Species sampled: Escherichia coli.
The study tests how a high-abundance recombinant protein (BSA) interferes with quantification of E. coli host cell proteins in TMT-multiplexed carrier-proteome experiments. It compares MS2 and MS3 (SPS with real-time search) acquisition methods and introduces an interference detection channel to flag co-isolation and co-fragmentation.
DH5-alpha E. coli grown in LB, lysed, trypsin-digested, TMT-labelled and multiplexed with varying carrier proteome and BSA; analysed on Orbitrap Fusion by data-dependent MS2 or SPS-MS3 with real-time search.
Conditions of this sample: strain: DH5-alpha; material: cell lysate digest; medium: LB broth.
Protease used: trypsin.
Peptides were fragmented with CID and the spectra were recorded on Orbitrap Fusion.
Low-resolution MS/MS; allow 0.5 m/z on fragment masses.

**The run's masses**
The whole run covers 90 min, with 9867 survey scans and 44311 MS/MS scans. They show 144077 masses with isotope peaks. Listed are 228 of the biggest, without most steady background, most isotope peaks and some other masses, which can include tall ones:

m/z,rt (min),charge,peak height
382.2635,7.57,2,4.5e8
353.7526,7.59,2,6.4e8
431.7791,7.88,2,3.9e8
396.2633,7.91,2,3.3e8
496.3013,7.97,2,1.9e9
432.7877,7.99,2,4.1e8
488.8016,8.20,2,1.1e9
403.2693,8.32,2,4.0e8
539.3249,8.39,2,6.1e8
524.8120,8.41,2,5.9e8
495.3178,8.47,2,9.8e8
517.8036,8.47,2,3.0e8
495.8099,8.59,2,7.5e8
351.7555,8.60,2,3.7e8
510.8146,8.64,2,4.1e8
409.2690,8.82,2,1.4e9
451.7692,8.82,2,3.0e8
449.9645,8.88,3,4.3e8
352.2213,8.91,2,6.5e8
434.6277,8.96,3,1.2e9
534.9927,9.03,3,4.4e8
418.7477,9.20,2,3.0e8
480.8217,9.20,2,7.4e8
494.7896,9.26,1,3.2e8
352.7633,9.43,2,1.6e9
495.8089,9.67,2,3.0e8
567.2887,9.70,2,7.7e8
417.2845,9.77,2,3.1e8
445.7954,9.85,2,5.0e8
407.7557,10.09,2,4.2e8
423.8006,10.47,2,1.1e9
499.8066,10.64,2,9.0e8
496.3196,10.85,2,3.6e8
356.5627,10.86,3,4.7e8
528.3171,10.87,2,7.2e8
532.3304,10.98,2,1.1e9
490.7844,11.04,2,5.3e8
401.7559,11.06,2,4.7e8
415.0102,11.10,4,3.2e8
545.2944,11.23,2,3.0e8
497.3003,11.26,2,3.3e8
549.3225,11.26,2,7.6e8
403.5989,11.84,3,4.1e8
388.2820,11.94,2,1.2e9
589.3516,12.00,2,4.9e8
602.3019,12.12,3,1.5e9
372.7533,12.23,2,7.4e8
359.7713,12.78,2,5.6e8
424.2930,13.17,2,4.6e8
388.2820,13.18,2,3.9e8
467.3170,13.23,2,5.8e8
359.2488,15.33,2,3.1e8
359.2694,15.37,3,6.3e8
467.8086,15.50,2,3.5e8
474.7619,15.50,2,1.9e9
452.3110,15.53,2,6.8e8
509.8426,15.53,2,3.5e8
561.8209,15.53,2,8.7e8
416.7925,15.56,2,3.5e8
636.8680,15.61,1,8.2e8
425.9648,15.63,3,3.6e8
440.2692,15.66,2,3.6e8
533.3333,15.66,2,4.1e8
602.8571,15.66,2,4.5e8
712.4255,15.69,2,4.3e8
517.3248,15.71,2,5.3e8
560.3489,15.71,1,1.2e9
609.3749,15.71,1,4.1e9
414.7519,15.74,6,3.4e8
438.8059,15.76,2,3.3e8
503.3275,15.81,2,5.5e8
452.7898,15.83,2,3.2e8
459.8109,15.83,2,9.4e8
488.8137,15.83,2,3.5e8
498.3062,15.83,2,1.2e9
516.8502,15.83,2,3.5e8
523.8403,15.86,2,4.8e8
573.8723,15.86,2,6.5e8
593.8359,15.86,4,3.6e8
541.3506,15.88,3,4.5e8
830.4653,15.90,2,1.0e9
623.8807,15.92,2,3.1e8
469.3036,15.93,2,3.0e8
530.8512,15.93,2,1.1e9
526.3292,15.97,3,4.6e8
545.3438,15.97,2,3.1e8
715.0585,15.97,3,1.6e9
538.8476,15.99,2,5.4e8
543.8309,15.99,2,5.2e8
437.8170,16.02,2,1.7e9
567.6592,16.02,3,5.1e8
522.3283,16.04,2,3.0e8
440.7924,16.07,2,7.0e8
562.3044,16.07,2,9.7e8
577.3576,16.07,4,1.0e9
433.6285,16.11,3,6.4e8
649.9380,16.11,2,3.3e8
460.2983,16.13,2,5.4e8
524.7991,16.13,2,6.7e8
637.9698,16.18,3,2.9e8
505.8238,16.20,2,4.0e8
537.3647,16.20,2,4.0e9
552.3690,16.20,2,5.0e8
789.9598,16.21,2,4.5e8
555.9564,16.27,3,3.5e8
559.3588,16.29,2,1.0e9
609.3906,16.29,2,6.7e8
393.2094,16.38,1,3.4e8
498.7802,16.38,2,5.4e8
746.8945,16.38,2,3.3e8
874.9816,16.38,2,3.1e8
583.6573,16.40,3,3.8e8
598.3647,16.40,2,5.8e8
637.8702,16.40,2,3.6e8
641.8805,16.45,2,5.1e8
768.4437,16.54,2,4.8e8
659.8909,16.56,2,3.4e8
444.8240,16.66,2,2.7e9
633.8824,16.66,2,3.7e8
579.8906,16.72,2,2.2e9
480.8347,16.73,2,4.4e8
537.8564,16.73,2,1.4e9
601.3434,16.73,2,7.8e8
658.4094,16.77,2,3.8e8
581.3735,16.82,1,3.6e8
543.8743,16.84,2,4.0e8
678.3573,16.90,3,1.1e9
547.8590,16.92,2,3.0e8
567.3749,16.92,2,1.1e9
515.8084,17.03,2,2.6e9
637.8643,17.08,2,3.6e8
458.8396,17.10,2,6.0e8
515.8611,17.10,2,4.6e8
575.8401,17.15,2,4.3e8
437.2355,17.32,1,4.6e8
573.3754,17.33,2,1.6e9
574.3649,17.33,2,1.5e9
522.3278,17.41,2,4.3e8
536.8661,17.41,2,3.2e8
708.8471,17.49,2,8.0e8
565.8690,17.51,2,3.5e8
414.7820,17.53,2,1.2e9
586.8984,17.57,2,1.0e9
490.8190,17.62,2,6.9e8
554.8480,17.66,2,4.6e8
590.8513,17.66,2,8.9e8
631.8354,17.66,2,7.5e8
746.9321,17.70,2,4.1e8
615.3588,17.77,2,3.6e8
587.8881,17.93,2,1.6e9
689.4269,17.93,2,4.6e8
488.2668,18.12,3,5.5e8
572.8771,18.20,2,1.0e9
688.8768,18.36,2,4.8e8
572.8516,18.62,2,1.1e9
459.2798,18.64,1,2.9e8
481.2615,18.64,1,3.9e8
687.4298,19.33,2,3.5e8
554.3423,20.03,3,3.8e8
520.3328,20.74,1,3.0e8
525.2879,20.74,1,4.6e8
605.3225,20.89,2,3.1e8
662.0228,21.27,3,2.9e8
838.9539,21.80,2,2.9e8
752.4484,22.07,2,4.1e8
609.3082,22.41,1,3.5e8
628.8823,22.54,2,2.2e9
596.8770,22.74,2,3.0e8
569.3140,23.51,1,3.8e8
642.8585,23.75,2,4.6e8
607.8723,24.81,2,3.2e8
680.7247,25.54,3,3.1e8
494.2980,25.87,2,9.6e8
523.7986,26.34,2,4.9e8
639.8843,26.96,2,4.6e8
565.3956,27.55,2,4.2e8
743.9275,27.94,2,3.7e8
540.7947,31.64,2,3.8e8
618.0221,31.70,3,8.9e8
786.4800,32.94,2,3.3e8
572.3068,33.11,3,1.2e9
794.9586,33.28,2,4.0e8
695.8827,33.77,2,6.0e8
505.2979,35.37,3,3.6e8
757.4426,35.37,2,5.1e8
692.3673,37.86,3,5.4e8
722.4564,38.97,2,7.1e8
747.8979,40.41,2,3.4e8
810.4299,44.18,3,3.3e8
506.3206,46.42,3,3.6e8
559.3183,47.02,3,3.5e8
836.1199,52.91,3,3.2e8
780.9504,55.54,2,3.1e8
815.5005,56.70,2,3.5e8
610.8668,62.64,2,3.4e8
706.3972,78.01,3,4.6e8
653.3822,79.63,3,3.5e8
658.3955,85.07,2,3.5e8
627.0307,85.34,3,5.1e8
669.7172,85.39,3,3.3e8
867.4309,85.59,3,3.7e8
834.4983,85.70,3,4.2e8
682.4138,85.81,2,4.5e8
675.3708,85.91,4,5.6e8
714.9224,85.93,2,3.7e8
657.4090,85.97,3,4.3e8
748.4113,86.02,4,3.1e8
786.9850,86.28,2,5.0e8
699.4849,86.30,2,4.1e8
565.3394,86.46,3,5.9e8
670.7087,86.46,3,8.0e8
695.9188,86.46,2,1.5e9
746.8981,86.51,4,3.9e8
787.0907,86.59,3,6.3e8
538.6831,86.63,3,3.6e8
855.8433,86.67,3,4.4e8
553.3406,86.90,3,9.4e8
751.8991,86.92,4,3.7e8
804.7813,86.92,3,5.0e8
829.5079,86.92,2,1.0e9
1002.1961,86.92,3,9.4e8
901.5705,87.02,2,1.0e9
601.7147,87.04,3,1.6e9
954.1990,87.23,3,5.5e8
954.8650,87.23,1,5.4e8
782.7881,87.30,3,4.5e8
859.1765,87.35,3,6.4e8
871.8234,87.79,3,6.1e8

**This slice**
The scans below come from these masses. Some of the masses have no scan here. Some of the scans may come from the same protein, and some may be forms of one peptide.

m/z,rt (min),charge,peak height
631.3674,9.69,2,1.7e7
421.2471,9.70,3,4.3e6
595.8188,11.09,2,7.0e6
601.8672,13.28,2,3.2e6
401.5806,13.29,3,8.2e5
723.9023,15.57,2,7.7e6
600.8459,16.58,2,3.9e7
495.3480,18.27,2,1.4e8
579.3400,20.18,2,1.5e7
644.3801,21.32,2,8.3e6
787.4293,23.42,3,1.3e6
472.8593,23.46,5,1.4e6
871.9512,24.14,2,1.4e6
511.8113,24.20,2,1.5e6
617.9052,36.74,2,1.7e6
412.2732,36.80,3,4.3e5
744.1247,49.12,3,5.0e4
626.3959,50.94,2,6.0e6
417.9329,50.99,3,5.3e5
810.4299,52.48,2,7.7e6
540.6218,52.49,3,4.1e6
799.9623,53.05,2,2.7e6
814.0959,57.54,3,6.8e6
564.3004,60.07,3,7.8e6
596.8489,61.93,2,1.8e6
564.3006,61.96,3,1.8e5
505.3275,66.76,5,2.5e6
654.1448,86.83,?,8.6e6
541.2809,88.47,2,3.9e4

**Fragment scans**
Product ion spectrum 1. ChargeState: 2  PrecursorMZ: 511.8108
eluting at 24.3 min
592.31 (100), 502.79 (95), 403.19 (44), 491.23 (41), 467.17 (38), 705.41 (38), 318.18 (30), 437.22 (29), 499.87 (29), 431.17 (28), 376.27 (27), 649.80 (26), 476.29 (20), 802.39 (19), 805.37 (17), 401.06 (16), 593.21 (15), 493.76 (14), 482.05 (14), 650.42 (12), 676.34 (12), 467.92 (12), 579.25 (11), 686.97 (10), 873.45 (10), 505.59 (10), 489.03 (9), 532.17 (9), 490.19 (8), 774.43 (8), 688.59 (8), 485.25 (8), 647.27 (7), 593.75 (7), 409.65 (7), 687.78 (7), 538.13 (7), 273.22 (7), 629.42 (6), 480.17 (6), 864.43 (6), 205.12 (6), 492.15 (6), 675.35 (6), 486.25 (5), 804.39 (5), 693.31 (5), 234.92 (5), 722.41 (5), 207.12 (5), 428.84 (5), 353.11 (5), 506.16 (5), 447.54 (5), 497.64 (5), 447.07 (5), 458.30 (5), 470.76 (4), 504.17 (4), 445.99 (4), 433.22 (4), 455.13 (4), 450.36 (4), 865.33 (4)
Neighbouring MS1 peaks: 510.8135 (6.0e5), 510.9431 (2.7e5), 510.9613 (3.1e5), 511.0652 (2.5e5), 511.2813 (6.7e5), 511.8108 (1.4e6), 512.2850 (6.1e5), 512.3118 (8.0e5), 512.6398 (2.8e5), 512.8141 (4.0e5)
Matched peaks:
376.27 y(1) +K[+229.1629]
491.23 y(2) +D
592.31 y(3) +T
705.41 y(4) +L
205.12 b(2) +FG
318.18 b(3) +L
431.17 b(4) +L
532.17 b(5) +T
647.27 b(6) +D
502.79 prec-H2O++
492.15 y(2) 13C
593.21 y(3) 13C
Proposed sequence: FGLLTDK[+229.1629] - 95%

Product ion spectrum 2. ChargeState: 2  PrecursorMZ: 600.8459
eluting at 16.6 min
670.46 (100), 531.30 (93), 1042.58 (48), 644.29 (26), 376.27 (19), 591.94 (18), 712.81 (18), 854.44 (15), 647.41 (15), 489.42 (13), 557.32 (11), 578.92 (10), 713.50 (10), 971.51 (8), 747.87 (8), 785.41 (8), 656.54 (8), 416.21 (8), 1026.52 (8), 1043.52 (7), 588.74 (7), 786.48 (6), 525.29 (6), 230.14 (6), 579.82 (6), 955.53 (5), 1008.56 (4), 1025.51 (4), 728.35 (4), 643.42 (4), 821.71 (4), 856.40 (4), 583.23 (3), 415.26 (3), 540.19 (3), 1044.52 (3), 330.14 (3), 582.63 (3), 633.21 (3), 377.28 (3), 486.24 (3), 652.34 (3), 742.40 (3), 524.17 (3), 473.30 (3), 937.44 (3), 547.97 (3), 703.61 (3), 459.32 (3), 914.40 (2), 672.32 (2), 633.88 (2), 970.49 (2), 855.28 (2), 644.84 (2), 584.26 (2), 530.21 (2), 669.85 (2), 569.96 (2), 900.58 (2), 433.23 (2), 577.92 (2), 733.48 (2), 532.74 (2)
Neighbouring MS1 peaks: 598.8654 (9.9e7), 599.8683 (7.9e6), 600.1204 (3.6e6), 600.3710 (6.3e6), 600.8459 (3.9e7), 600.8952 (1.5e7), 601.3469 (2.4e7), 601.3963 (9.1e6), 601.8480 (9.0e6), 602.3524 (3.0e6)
Matched peaks:
557.32 y(5)
670.46 y(6) +I
785.41 y(7) +D
914.40 y(8) +E
416.21 b(2) +[+229.1629]-GE
531.30 b(3) +D
644.29 b(4) +I
854.44 b(6) +PI
955.53 b(7) +T
1026.52 b(8) +A
330.14 y(3)-NH3
652.34 y(6)-H2O
937.44 b(7)-H2O
1008.56 b(8)-H2O
591.94 prec-H2O++
855.28 b(6) 13C
Proposed sequence: [+229.1629]-GEDIPITAR - 99%

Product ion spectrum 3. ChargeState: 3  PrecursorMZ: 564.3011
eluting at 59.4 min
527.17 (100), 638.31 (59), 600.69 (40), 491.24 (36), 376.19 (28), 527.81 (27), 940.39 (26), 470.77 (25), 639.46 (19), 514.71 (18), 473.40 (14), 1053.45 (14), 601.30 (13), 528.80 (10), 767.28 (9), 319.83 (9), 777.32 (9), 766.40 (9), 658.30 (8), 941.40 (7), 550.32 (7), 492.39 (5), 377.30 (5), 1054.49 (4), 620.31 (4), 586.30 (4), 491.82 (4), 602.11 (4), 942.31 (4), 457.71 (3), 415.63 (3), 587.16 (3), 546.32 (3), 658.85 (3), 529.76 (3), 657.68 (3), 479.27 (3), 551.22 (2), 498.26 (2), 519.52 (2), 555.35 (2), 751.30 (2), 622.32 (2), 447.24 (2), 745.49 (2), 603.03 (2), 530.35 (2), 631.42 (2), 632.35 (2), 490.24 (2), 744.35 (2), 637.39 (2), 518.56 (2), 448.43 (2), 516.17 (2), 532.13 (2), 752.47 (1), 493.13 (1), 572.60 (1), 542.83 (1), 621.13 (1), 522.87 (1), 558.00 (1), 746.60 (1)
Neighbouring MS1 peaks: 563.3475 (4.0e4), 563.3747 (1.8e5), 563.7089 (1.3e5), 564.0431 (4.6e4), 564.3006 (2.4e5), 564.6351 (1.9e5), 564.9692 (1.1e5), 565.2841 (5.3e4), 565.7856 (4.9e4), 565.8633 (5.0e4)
Matched peaks:
376.19 y(1) +K[+229.1629]
491.24 y(2) +D
638.31 y(3) +F
319.83 y(3)++
751.30 y(4) +L
457.71 y(5)++ +Y
777.32 b(5)
940.39 b(6) +Y
470.77 b(6)++
1053.45 b(7) +L
527.17 b(7)++
600.69 b(8)++ +F
658.30 b(9)++ +D
622.32 y(8)-H2O++
377.30 y(1) 13C
639.46 y(3) 13C
941.40 b(6) 13C
1054.49 b(7) 13C
Proposed sequence: [+229.1629]-AEMSEYLFDK[+229.1629] - 99%

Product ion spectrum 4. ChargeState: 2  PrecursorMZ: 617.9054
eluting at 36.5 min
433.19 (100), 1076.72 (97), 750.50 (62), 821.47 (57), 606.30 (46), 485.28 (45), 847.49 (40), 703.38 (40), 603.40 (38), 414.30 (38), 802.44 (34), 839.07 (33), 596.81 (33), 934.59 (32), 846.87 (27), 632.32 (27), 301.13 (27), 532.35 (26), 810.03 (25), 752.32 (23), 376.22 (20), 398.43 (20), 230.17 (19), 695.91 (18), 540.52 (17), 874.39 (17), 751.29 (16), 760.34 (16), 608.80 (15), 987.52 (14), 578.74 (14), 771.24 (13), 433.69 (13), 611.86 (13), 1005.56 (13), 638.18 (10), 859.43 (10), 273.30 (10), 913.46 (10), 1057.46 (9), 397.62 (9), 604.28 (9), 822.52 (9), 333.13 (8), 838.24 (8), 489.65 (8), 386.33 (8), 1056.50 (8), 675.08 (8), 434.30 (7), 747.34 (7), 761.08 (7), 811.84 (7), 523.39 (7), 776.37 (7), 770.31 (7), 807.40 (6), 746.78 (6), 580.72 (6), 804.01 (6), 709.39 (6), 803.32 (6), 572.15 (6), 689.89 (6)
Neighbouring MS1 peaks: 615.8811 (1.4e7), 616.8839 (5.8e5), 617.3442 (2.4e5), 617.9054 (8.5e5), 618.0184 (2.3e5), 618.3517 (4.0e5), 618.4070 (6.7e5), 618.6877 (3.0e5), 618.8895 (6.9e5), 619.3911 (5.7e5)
Matched peaks:
376.22 y(1) +K[+229.1629]
433.19 y(2) +G
532.35 y(3) +V
603.40 y(4) +A
750.50 y(5) +F
821.47 y(6) +A
934.59 y(7) +I
301.13 b(1) +[+229.1629]-A
414.30 b(2) +I
485.28 b(3) +A
632.32 b(4) +F
703.38 b(5) +A
802.44 b(6) +V
859.43 b(7) +G
273.30 a(1)
386.33 a(2)
608.80 prec-H2O++
604.28 y(4) 13C
803.32 b(6) 13C
822.52 y(6) 13C
Proposed sequence: [+229.1629]-AIAFAVGK[+229.1629] - 99%

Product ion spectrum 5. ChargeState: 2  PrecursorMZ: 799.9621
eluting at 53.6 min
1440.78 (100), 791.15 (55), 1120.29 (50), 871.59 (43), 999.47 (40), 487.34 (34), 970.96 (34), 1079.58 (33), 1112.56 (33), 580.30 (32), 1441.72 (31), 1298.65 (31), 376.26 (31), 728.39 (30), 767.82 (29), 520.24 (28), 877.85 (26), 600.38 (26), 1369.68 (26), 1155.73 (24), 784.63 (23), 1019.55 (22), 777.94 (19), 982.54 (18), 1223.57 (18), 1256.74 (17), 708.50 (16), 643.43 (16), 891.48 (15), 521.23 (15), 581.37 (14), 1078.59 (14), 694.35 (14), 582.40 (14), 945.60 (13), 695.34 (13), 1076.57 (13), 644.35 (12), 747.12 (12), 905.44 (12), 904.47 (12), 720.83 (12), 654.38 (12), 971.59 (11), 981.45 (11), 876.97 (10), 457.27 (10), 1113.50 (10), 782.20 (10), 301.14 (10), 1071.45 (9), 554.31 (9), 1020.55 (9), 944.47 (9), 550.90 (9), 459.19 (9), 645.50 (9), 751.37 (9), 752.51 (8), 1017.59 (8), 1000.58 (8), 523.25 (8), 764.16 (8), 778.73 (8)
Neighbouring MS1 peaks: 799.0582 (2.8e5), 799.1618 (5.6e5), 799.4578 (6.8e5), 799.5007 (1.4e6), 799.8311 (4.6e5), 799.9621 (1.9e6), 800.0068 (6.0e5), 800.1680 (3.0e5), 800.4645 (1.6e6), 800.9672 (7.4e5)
Matched peaks:
376.26 y(1) +K[+229.1629]
523.25 y(2) +F
580.30 y(3) +G
708.50 y(4) +Q
871.59 y(5) +Y
999.47 y(6) +Q
1112.56 y(7) +I
1298.65 y(8) +W
301.14 b(1) +[+229.1629]-A
487.34 b(2) +W
600.38 b(3) +I
728.39 b(4) +Q
891.48 b(5) +Y
1019.55 b(6) +Q
1076.57 b(7) +G
1223.57 b(8) +F
459.19 a(2)
791.15 prec-H2O++
581.37 y(3) 13C
1000.58 y(6) 13C
1020.55 b(6) 13C
1113.50 y(7) 13C
Proposed sequence: [+229.1629]-AWIQYQGFK[+229.1629] - 99%

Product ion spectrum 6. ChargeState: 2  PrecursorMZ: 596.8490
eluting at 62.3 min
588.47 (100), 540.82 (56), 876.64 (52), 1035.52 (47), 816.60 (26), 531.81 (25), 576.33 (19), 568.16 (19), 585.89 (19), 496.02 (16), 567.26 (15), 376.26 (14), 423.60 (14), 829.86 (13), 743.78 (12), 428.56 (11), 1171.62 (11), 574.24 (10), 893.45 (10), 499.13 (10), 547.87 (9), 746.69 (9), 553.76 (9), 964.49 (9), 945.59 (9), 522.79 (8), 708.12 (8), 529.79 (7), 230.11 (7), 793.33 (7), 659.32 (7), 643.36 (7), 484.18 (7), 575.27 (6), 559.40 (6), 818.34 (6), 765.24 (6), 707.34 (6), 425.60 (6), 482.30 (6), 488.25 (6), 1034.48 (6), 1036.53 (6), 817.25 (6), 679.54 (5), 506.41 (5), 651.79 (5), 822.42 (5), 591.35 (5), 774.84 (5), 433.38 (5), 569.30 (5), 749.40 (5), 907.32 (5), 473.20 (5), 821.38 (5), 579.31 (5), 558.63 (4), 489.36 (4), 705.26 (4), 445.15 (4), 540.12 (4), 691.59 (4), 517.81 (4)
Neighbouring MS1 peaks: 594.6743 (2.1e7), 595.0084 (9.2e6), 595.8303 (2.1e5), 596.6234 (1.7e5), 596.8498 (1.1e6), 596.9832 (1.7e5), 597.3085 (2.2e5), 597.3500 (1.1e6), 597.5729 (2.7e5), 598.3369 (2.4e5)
Matched peaks: none made
Proposed sequence: no confident match

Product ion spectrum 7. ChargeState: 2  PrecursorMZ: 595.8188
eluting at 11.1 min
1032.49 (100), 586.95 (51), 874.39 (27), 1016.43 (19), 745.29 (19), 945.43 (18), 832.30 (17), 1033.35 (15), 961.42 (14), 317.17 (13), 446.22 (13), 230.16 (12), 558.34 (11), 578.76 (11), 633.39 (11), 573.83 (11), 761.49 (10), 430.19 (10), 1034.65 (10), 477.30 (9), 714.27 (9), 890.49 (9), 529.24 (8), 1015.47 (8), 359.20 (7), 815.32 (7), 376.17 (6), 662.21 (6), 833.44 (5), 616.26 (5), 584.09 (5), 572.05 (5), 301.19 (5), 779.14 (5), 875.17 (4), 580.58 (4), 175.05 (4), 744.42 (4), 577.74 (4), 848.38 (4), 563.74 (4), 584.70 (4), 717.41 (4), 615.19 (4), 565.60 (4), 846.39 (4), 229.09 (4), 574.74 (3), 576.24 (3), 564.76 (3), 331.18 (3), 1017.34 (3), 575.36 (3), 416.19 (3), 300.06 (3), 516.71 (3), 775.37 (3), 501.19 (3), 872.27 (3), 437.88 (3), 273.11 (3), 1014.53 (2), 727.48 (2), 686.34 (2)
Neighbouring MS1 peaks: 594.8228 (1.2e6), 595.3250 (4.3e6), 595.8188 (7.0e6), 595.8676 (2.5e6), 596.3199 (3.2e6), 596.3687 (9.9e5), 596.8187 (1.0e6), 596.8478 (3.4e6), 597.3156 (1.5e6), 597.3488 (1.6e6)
Matched peaks:
175.05 y(1) +R
317.17 y(3) +AA
446.22 y(4) +E
575.36 y(5) +E
662.21 y(6) +S
775.37 y(7) +L
832.30 y(8) +G
359.20 b(1) +[+229.1629]-E
416.19 b(2) +G
529.24 b(3) +L
616.26 b(4) +S
745.29 b(5) +E
874.39 b(6) +E
945.43 b(7) +A
1016.43 b(8) +A
229.09 y(2)-NH3
300.06 y(3)-NH3
815.32 y(8)-NH3
331.18 a(1)
501.19 a(3)
846.39 a(6)
586.95 prec-H2O++
833.44 y(8) 13C
1017.34 b(8) 13C
Proposed sequence: [+229.1629]-EGLSEEAAR - 99%

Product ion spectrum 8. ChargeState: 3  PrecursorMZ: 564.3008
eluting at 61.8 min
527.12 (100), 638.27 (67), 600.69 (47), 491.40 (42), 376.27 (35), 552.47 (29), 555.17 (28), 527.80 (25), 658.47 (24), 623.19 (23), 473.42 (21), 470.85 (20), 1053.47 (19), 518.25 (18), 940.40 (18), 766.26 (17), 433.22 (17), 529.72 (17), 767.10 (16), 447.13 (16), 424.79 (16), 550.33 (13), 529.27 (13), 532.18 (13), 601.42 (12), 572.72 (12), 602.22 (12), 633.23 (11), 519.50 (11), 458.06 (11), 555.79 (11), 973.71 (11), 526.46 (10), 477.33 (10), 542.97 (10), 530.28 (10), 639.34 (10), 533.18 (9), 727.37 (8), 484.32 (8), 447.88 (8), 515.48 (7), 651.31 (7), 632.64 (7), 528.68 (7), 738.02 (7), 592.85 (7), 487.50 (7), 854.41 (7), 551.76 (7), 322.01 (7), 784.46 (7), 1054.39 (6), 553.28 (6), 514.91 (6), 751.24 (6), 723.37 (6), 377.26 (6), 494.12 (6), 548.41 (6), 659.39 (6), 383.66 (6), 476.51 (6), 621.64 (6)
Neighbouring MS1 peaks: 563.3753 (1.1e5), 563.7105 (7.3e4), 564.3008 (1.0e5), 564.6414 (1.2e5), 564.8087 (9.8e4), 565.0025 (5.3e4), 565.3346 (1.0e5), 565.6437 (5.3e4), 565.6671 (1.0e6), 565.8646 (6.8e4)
The same precursor as scan 3, but 2 min later. Shared peaks include scan 3's b(7), b(7)++, b(8)++, b(9)++, y(1), y(2), y(3) and y(5)++.
Matched peaks:
376.27 y(1) +K[+229.1629]
491.40 y(2) +D
638.27 y(3) +F
458.06 y(5)++ +YL
940.40 b(6)
470.85 b(6)++
1053.47 b(7) +L
527.12 b(7)++
600.69 b(8)++ +F
658.47 b(9)++ +D
518.25 b(7)-H2O++
377.26 y(1) 13C
639.34 y(3) 13C
1054.39 b(7) 13C
Proposed sequence: [+229.1629]-AEMSEYLFDK[+229.1629] - 99%

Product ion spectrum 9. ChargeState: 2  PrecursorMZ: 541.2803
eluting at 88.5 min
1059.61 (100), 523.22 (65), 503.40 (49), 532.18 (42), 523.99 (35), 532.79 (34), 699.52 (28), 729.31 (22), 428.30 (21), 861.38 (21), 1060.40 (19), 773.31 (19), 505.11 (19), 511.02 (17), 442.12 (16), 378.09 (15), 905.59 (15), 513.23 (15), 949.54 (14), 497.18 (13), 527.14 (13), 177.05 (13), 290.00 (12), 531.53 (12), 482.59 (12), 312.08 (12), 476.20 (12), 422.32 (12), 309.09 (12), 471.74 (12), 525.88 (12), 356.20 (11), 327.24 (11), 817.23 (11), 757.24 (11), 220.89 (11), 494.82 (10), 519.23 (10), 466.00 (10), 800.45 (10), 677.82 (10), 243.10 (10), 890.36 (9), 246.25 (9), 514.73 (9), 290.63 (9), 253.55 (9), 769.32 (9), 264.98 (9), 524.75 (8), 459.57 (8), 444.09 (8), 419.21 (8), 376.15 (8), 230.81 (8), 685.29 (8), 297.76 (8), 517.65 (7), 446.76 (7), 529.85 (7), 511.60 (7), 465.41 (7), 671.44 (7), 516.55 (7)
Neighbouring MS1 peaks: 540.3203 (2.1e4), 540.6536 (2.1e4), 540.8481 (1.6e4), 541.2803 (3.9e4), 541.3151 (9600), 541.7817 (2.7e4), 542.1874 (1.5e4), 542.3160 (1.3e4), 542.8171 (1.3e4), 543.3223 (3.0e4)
Matched peaks: none made
Proposed sequence: not identified

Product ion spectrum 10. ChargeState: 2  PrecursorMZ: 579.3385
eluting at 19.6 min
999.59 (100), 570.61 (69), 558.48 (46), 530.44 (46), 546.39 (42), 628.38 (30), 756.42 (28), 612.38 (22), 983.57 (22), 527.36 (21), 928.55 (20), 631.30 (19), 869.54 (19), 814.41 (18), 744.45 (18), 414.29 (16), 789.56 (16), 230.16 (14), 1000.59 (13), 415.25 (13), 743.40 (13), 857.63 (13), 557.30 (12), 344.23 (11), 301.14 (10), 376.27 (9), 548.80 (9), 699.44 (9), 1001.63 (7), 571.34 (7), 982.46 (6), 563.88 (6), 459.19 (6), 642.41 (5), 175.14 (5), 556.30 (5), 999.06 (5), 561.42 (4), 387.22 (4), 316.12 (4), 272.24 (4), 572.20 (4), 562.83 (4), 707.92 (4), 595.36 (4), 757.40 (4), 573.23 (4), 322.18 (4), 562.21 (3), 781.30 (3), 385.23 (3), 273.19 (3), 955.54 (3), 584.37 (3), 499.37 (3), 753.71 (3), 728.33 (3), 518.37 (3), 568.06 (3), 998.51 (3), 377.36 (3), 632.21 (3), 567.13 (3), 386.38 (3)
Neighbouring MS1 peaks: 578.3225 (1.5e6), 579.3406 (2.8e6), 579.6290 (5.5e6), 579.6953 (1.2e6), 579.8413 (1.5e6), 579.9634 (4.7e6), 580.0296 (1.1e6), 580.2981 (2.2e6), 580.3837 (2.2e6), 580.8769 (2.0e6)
Matched peaks:
175.14 y(1) +R
612.38 y(5)
743.40 y(6) +M
814.41 y(7) +A
344.23 b(1) +[+229.1629]-N
415.25 b(2) +A
546.39 b(3) +M
756.42 b(5) +PL
869.54 b(6) +L
983.57 b(7) +N
385.23 y(3)-NH3
595.36 y(5)-NH3
316.12 a(1)
387.22 a(2)
518.37 a(3)
955.54 a(7)
570.61 prec-H2O++
757.40 b(5) 13C
Proposed sequence: [+229.1629]-NAMPLLNR - 99%

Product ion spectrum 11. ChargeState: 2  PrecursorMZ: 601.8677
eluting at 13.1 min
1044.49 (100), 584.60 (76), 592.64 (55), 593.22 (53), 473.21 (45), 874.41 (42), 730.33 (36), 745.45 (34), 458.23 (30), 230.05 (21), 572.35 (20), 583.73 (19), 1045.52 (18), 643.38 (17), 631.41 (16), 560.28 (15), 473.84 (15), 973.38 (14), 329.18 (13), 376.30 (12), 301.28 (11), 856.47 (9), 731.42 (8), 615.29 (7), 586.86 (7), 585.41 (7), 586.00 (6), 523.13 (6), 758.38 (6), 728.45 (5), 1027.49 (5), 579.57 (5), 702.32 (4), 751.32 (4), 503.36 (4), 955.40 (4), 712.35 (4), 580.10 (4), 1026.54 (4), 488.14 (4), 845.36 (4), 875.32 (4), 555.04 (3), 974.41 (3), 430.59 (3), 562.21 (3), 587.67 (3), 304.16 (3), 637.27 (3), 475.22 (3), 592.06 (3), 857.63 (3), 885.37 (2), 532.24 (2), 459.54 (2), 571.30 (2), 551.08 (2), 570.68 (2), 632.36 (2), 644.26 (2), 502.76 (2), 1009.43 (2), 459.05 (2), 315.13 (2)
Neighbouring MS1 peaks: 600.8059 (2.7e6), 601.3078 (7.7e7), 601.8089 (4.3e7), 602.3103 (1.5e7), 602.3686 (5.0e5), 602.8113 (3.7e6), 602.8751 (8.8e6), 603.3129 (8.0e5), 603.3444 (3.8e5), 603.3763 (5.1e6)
Matched peaks:
376.30 y(1) +K[+229.1629]
473.21 y(2) +P
560.28 y(3) +S
631.41 y(4) +A
745.45 y(5) +N
874.41 y(6) +E
329.18 b(1) +[+229.1629]-V
458.23 b(2) +E
572.35 b(3) +N
643.38 b(4) +A
730.33 b(5) +S
728.45 y(5)-NH3
856.47 y(6)-H2O
712.35 b(5)-H2O
301.28 a(1)
592.64 prec-H2O++
459.05 b(2) 13C
632.36 y(4) 13C
644.26 b(4) 13C
731.42 b(5) 13C
857.63 y(6)-H2O 13C
875.32 y(6) 13C
Proposed sequence: [+229.1629]-VENASPK[+229.1629] - 99%

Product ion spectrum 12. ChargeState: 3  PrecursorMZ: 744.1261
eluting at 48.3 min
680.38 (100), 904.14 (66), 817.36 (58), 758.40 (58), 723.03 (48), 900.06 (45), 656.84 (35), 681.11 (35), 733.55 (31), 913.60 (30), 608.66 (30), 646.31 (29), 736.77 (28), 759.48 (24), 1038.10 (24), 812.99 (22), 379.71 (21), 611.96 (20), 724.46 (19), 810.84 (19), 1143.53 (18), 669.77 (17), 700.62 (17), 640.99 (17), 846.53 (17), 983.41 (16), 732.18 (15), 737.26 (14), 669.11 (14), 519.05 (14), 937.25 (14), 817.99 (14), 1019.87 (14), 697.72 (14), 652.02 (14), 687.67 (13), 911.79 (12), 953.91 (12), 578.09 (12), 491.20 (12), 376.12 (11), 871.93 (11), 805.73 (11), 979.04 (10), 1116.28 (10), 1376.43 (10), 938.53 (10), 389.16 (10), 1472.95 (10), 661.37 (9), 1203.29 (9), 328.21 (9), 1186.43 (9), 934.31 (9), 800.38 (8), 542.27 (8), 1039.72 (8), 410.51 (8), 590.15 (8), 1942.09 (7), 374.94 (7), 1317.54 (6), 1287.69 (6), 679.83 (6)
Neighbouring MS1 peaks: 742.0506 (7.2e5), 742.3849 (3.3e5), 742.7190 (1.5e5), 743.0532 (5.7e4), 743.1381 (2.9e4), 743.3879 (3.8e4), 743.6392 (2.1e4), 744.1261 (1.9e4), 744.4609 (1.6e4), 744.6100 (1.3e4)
Matched peaks: none made
Proposed sequence: unassigned

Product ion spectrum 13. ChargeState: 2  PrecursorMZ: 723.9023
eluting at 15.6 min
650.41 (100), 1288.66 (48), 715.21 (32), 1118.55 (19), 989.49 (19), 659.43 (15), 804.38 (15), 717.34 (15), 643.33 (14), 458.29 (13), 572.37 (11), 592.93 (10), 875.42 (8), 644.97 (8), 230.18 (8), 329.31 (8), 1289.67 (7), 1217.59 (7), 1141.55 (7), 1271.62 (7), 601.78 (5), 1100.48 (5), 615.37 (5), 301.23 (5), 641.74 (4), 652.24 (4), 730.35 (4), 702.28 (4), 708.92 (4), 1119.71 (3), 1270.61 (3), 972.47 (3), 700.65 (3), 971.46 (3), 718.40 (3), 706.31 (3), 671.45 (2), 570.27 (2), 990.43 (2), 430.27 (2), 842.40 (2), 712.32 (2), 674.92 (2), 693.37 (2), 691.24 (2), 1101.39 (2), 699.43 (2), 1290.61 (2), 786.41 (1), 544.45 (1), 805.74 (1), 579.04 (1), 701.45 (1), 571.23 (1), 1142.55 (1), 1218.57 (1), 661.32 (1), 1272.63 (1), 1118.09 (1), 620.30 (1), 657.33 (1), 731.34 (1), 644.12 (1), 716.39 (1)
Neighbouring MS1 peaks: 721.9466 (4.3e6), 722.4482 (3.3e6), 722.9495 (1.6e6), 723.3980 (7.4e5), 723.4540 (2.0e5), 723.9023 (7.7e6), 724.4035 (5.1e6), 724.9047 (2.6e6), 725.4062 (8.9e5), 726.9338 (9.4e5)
Relative to scan 11, the neutral mass is about 244.07 Da heavier. Recurring here: scan 11's b(1), b(2), b(3), b(4) and b(5). Moved by the same mass: scan 11's y(1) to 620.30 (y(3) here), y(2) to 717.34 (y(4) here), y(3) to 804.38 (y(5) here), y(4) to 875.42 (y(6) here), y(5) to 989.49 (y(7) here).
Matched peaks:
620.30 y(3) +K[+229.1629]DE
717.34 y(4) +P
804.38 y(5) +S
875.42 y(6) +A
989.49 y(7) +N
1118.55 y(8) +E
329.31 b(1) +[+229.1629]-V
458.29 b(2) +E
572.37 b(3) +N
643.33 b(4) +A
730.35 b(5) +S
592.93 b(7)++ +PK[+229.1629]
650.41 b(8)++ +D
971.46 y(7)-H2O
972.47 y(7)-NH3
1100.48 y(8)-H2O
301.23 a(1)
430.27 a(2)
615.37 a(4)
702.28 a(5)
1271.62 a(8)
715.21 prec-H2O++
718.40 y(4) 13C
731.34 b(5) 13C
990.43 y(7) 13C
1101.39 y(8)-H2O 13C
1119.71 y(8) 13C
Proposed sequence: [+229.1629]-VENASPK[+229.1629]DE - 99%

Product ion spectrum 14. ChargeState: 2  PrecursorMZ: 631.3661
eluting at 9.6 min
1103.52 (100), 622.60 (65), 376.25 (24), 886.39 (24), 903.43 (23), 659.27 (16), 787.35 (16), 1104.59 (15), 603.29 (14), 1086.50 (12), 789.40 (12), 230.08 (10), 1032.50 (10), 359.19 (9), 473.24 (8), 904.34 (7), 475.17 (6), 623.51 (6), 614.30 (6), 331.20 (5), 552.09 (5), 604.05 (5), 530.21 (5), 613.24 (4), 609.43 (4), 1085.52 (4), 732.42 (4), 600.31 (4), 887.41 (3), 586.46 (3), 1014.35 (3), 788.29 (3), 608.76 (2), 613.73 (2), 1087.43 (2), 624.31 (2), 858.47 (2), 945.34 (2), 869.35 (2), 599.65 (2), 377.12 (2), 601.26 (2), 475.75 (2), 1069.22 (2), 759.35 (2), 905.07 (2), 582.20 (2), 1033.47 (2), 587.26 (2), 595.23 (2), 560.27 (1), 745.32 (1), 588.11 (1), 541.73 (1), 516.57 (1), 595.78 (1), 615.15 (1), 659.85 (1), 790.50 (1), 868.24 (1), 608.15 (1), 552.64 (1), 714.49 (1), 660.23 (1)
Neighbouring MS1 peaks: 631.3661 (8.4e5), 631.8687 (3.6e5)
Matched peaks:
376.25 y(1) +K[+229.1629]
475.17 y(2) +V
603.29 y(3) +Q
732.42 y(4) +E
789.40 y(5) +G
903.43 y(6) +N
359.19 b(1) +[+229.1629]-E
473.24 b(2) +N
530.21 b(3) +G
659.27 b(4) +E
787.35 b(5) +Q
886.39 b(6) +V
869.35 b(6)-NH3
331.20 a(1)
858.47 a(6)
622.60 prec-H2O++
377.12 y(1) 13C
788.29 b(5) 13C
790.50 y(5) 13C
887.41 b(6) 13C
904.34 y(6) 13C
Proposed sequence: [+229.1629]-ENGEQVK[+229.1629] - 99%

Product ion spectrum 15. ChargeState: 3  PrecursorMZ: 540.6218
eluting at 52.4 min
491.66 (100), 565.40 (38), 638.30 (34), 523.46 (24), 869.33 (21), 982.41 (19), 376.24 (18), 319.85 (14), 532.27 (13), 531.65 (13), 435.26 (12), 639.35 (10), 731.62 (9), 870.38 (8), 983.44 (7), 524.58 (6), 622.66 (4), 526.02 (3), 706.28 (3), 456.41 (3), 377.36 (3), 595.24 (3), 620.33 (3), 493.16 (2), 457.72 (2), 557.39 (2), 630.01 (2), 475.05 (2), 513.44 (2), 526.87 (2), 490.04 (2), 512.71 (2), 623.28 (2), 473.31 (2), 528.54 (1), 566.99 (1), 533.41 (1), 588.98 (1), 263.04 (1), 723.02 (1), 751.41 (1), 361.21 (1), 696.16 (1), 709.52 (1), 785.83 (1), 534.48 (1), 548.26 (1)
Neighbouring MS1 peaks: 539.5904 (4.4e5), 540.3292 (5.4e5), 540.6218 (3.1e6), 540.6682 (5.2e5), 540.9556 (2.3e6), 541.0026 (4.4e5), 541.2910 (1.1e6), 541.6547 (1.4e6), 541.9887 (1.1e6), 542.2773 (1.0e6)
Compared with scan 8, this peptide measures about 71.04 Da lighter. Recurring here: scan 8's y(1), y(3) and y(5)++. Moved by the same mass, divided by the ion's charge: scan 8's b(6) to 869.33 (b(5) here), b(6)++ to 435.26 (b(5)++ here), b(7) to 982.41 (b(6) here), b(7)++ to 491.66 (b(6)++ here), b(8)++ to 565.40 (b(7)++ here).
Matched peaks:
376.24 y(1) +K[+229.1629]
638.30 y(3) +FD
319.85 y(3)++
751.41 y(4) +L
457.72 y(5)++ +Y
706.28 b(4)
869.33 b(5) +Y
435.26 b(5)++
982.41 b(6) +L
491.66 b(6)++
565.40 b(7)++ +F
620.33 y(3)-H2O
377.36 y(1) 13C
639.35 y(3) 13C
870.38 b(5) 13C
983.44 b(6) 13C
Proposed sequence: [+229.1629]-EMSEYLFDK[+229.1629] - 99%

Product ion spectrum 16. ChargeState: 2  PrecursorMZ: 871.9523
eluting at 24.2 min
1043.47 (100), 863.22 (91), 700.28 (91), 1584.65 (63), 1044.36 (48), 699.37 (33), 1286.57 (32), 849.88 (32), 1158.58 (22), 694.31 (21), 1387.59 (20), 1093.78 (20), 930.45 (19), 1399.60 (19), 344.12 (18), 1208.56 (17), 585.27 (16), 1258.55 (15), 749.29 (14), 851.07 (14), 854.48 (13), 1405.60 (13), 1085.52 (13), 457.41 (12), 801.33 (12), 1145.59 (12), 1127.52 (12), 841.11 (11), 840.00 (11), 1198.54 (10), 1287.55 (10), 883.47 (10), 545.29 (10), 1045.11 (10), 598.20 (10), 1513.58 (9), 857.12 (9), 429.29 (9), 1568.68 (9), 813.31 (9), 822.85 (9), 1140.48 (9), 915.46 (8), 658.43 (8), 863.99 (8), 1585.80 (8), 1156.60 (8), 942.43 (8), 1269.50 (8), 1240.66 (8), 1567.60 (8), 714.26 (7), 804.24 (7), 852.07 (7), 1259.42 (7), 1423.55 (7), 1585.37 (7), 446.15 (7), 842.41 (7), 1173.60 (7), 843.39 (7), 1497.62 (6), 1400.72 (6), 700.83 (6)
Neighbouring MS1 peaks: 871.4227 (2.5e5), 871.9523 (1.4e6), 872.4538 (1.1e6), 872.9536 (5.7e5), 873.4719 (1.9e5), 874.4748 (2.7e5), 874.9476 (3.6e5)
Matched peaks:
598.20 y(4)
699.37 y(5) +T
942.43 y(7) +NE
1043.47 y(8) +T
1158.58 y(9) +D
1286.57 y(10) +Q
1399.60 y(11) +I
700.83 y(11)++
344.12 b(1) +[+229.1629]-N
585.27 b(3) +IQ
700.28 b(4) +D
801.33 b(5) +T
915.46 b(6) +N
1145.59 b(8) +ET
1258.55 b(9) +L
1405.60 b(10) +F
1568.68 b(11) +Y
1140.48 y(9)-H2O
1269.50 y(10)-NH3
1127.52 b(8)-H2O
1240.66 b(9)-H2O
1387.59 b(10)-H2O
429.29 a(2)
863.22 prec-H2O++
1259.42 b(9) 13C
1287.55 y(10) 13C
1400.72 y(11) 13C
Proposed sequence: [+229.1629]-NIQDTNETLFYR - 99%

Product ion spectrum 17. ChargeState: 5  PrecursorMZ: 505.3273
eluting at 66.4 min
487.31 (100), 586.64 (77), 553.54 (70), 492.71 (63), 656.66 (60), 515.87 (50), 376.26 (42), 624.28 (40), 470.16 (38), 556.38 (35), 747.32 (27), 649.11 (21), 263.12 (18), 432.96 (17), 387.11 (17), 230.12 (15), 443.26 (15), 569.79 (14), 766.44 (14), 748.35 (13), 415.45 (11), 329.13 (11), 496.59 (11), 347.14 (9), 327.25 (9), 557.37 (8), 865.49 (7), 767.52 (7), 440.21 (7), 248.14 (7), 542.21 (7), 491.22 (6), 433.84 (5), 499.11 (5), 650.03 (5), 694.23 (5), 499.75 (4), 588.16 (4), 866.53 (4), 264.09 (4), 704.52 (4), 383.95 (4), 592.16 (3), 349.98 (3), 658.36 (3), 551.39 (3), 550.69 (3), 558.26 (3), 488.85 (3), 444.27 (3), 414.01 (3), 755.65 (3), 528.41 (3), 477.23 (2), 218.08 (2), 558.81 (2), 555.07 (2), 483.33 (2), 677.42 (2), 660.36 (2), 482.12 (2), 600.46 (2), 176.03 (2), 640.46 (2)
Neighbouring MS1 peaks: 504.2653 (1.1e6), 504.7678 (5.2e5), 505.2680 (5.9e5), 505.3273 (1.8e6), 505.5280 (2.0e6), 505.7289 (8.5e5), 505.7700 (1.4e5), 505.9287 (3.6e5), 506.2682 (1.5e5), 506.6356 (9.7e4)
Matched peaks: none made
Proposed sequence: unidentified

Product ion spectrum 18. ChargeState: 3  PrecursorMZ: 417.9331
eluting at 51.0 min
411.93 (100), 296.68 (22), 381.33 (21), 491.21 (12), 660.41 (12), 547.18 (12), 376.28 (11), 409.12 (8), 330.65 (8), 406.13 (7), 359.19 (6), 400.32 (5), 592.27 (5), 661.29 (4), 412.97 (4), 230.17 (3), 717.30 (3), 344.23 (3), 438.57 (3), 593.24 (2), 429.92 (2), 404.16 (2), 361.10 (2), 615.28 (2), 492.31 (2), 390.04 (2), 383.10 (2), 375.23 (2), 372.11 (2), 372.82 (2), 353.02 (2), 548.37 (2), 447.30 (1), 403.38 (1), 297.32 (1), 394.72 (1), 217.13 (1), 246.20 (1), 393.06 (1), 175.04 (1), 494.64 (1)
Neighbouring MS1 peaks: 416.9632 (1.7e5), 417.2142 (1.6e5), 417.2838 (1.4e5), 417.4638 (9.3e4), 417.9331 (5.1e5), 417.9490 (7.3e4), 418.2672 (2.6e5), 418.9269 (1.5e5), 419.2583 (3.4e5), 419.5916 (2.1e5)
Against scan 1, this peptide measures about 229.17 Da heavier. Recurring here: scan 1's y(1), y(2) and y(3). Shifted by that mass: that scan's b(3) to 547.18, b(4) to 660.41.
Matched peaks:
376.28 y(1) +K[+229.1629]
491.21 y(2) +D
592.27 y(3) +T
296.68 y(3)++
547.18 b(3) +[+229.1629]-FGL
660.41 b(4) +L
330.65 b(4)++
381.33 b(5)++ +T
359.19 y(1)-NH3
344.23 y(4)-H2O++
406.13 a(2)
411.93 prec-H2O+++
492.31 y(2) 13C
548.37 b(3) 13C
593.24 y(3) 13C
661.29 b(4) 13C
Proposed sequence: [+229.1629]-FGLLTDK[+229.1629] - 95%

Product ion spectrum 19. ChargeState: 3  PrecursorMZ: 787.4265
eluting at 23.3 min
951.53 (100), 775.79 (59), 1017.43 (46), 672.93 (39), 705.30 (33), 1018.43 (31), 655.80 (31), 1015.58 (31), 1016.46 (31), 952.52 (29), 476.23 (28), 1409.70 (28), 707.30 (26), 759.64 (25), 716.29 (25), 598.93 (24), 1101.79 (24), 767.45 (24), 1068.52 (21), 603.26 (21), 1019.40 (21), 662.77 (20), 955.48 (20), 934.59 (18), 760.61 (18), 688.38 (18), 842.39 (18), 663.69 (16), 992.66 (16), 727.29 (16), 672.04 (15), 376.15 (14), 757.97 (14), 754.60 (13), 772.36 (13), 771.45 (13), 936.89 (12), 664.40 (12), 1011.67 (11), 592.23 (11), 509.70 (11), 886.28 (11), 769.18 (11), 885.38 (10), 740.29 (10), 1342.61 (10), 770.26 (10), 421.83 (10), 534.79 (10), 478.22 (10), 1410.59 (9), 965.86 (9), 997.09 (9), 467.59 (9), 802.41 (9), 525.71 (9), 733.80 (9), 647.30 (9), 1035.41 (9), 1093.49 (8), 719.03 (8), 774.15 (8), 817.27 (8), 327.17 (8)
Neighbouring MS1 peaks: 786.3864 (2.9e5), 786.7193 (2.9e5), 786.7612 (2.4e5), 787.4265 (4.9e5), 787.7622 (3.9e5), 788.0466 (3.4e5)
Matched peaks:
376.15 y(1) +K[+229.1629]
603.26 y(3) +NI
951.53 y(6) +PNH
476.23 y(6)++
727.29 b(4)
842.39 b(5) +D
421.83 b(5)++
955.48 b(6) +I
478.22 b(6)++
1068.52 b(7) +L
534.79 b(7)++
598.93 b(8)++ +Q
655.80 b(9)++ +N
1409.70 b(10) +V
705.30 b(10)++
952.52 y(6) 13C
1410.59 b(10) 13C
Proposed sequence: [+229.1629]-HNMDDILQNVPNHNIK[+229.1629] - 99%

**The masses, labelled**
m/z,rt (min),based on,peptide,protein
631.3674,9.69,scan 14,[+229.1629]-ENGEQVK[+229.1629],ihfA
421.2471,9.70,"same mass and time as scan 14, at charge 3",[+229.1629]-ENGEQVK[+229.1629],ihfA
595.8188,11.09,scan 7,[+229.1629]-EGLSEEAAR,maeA
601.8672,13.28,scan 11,[+229.1629]-VENASPK[+229.1629],ihfA
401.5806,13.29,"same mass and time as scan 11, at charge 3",[+229.1629]-VENASPK[+229.1629],ihfA
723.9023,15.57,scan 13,[+229.1629]-VENASPK[+229.1629]DE,ihfA
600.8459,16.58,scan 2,[+229.1629]-GEDIPITAR,ihfA
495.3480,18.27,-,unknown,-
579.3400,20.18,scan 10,[+229.1629]-NAMPLLNR,maeA
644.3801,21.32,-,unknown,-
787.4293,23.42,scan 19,[+229.1629]-HNMDDILQNVPNHNIK[+229.1629],maeA
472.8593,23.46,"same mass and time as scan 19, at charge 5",[+229.1629]-HNMDDILQNVPNHNIK[+229.1629],maeA
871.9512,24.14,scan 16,[+229.1629]-NIQDTNETLFYR,maeA
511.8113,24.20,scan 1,FGLLTDK[+229.1629],maeA
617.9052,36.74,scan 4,[+229.1629]-AIAFAVGK[+229.1629],maeA
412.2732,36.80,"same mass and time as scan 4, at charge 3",[+229.1629]-AIAFAVGK[+229.1629],maeA
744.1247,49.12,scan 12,unknown,-
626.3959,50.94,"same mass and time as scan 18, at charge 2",[+229.1629]-FGLLTDK[+229.1629],maeA
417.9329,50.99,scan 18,[+229.1629]-FGLLTDK[+229.1629],maeA
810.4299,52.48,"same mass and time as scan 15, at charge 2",[+229.1629]-EMSEYLFDK[+229.1629],ihfA
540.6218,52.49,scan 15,[+229.1629]-EMSEYLFDK[+229.1629],ihfA
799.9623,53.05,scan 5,[+229.1629]-AWIQYQGFK[+229.1629],maeA
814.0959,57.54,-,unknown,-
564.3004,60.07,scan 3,[+229.1629]-AEMSEYLFDK[+229.1629],ihfA
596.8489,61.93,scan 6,unknown,-
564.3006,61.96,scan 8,[+229.1629]-AEMSEYLFDK[+229.1629],ihfA
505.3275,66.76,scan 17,unknown,-
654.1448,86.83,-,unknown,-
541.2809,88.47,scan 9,unknown,-

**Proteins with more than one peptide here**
- Scans 1, 4, 5, 7, 10, 16, 18 and 19: 7 peptides of NAD-dependent malic enzyme (maeA, Q8XAS9). These scans cover residues 60-68, 79-90, 133-148, 252-259, 321-329, 338-344 and 521-528 of its 565 residues.
- Scans 2, 3, 8, 11, 13, 14 and 15: 6 peptides of Integration host factor subunit alpha (ihfA, P0A6X9). These scans cover residues 6-15, 39-45, 68-76 and 91-99 of its 99 residues.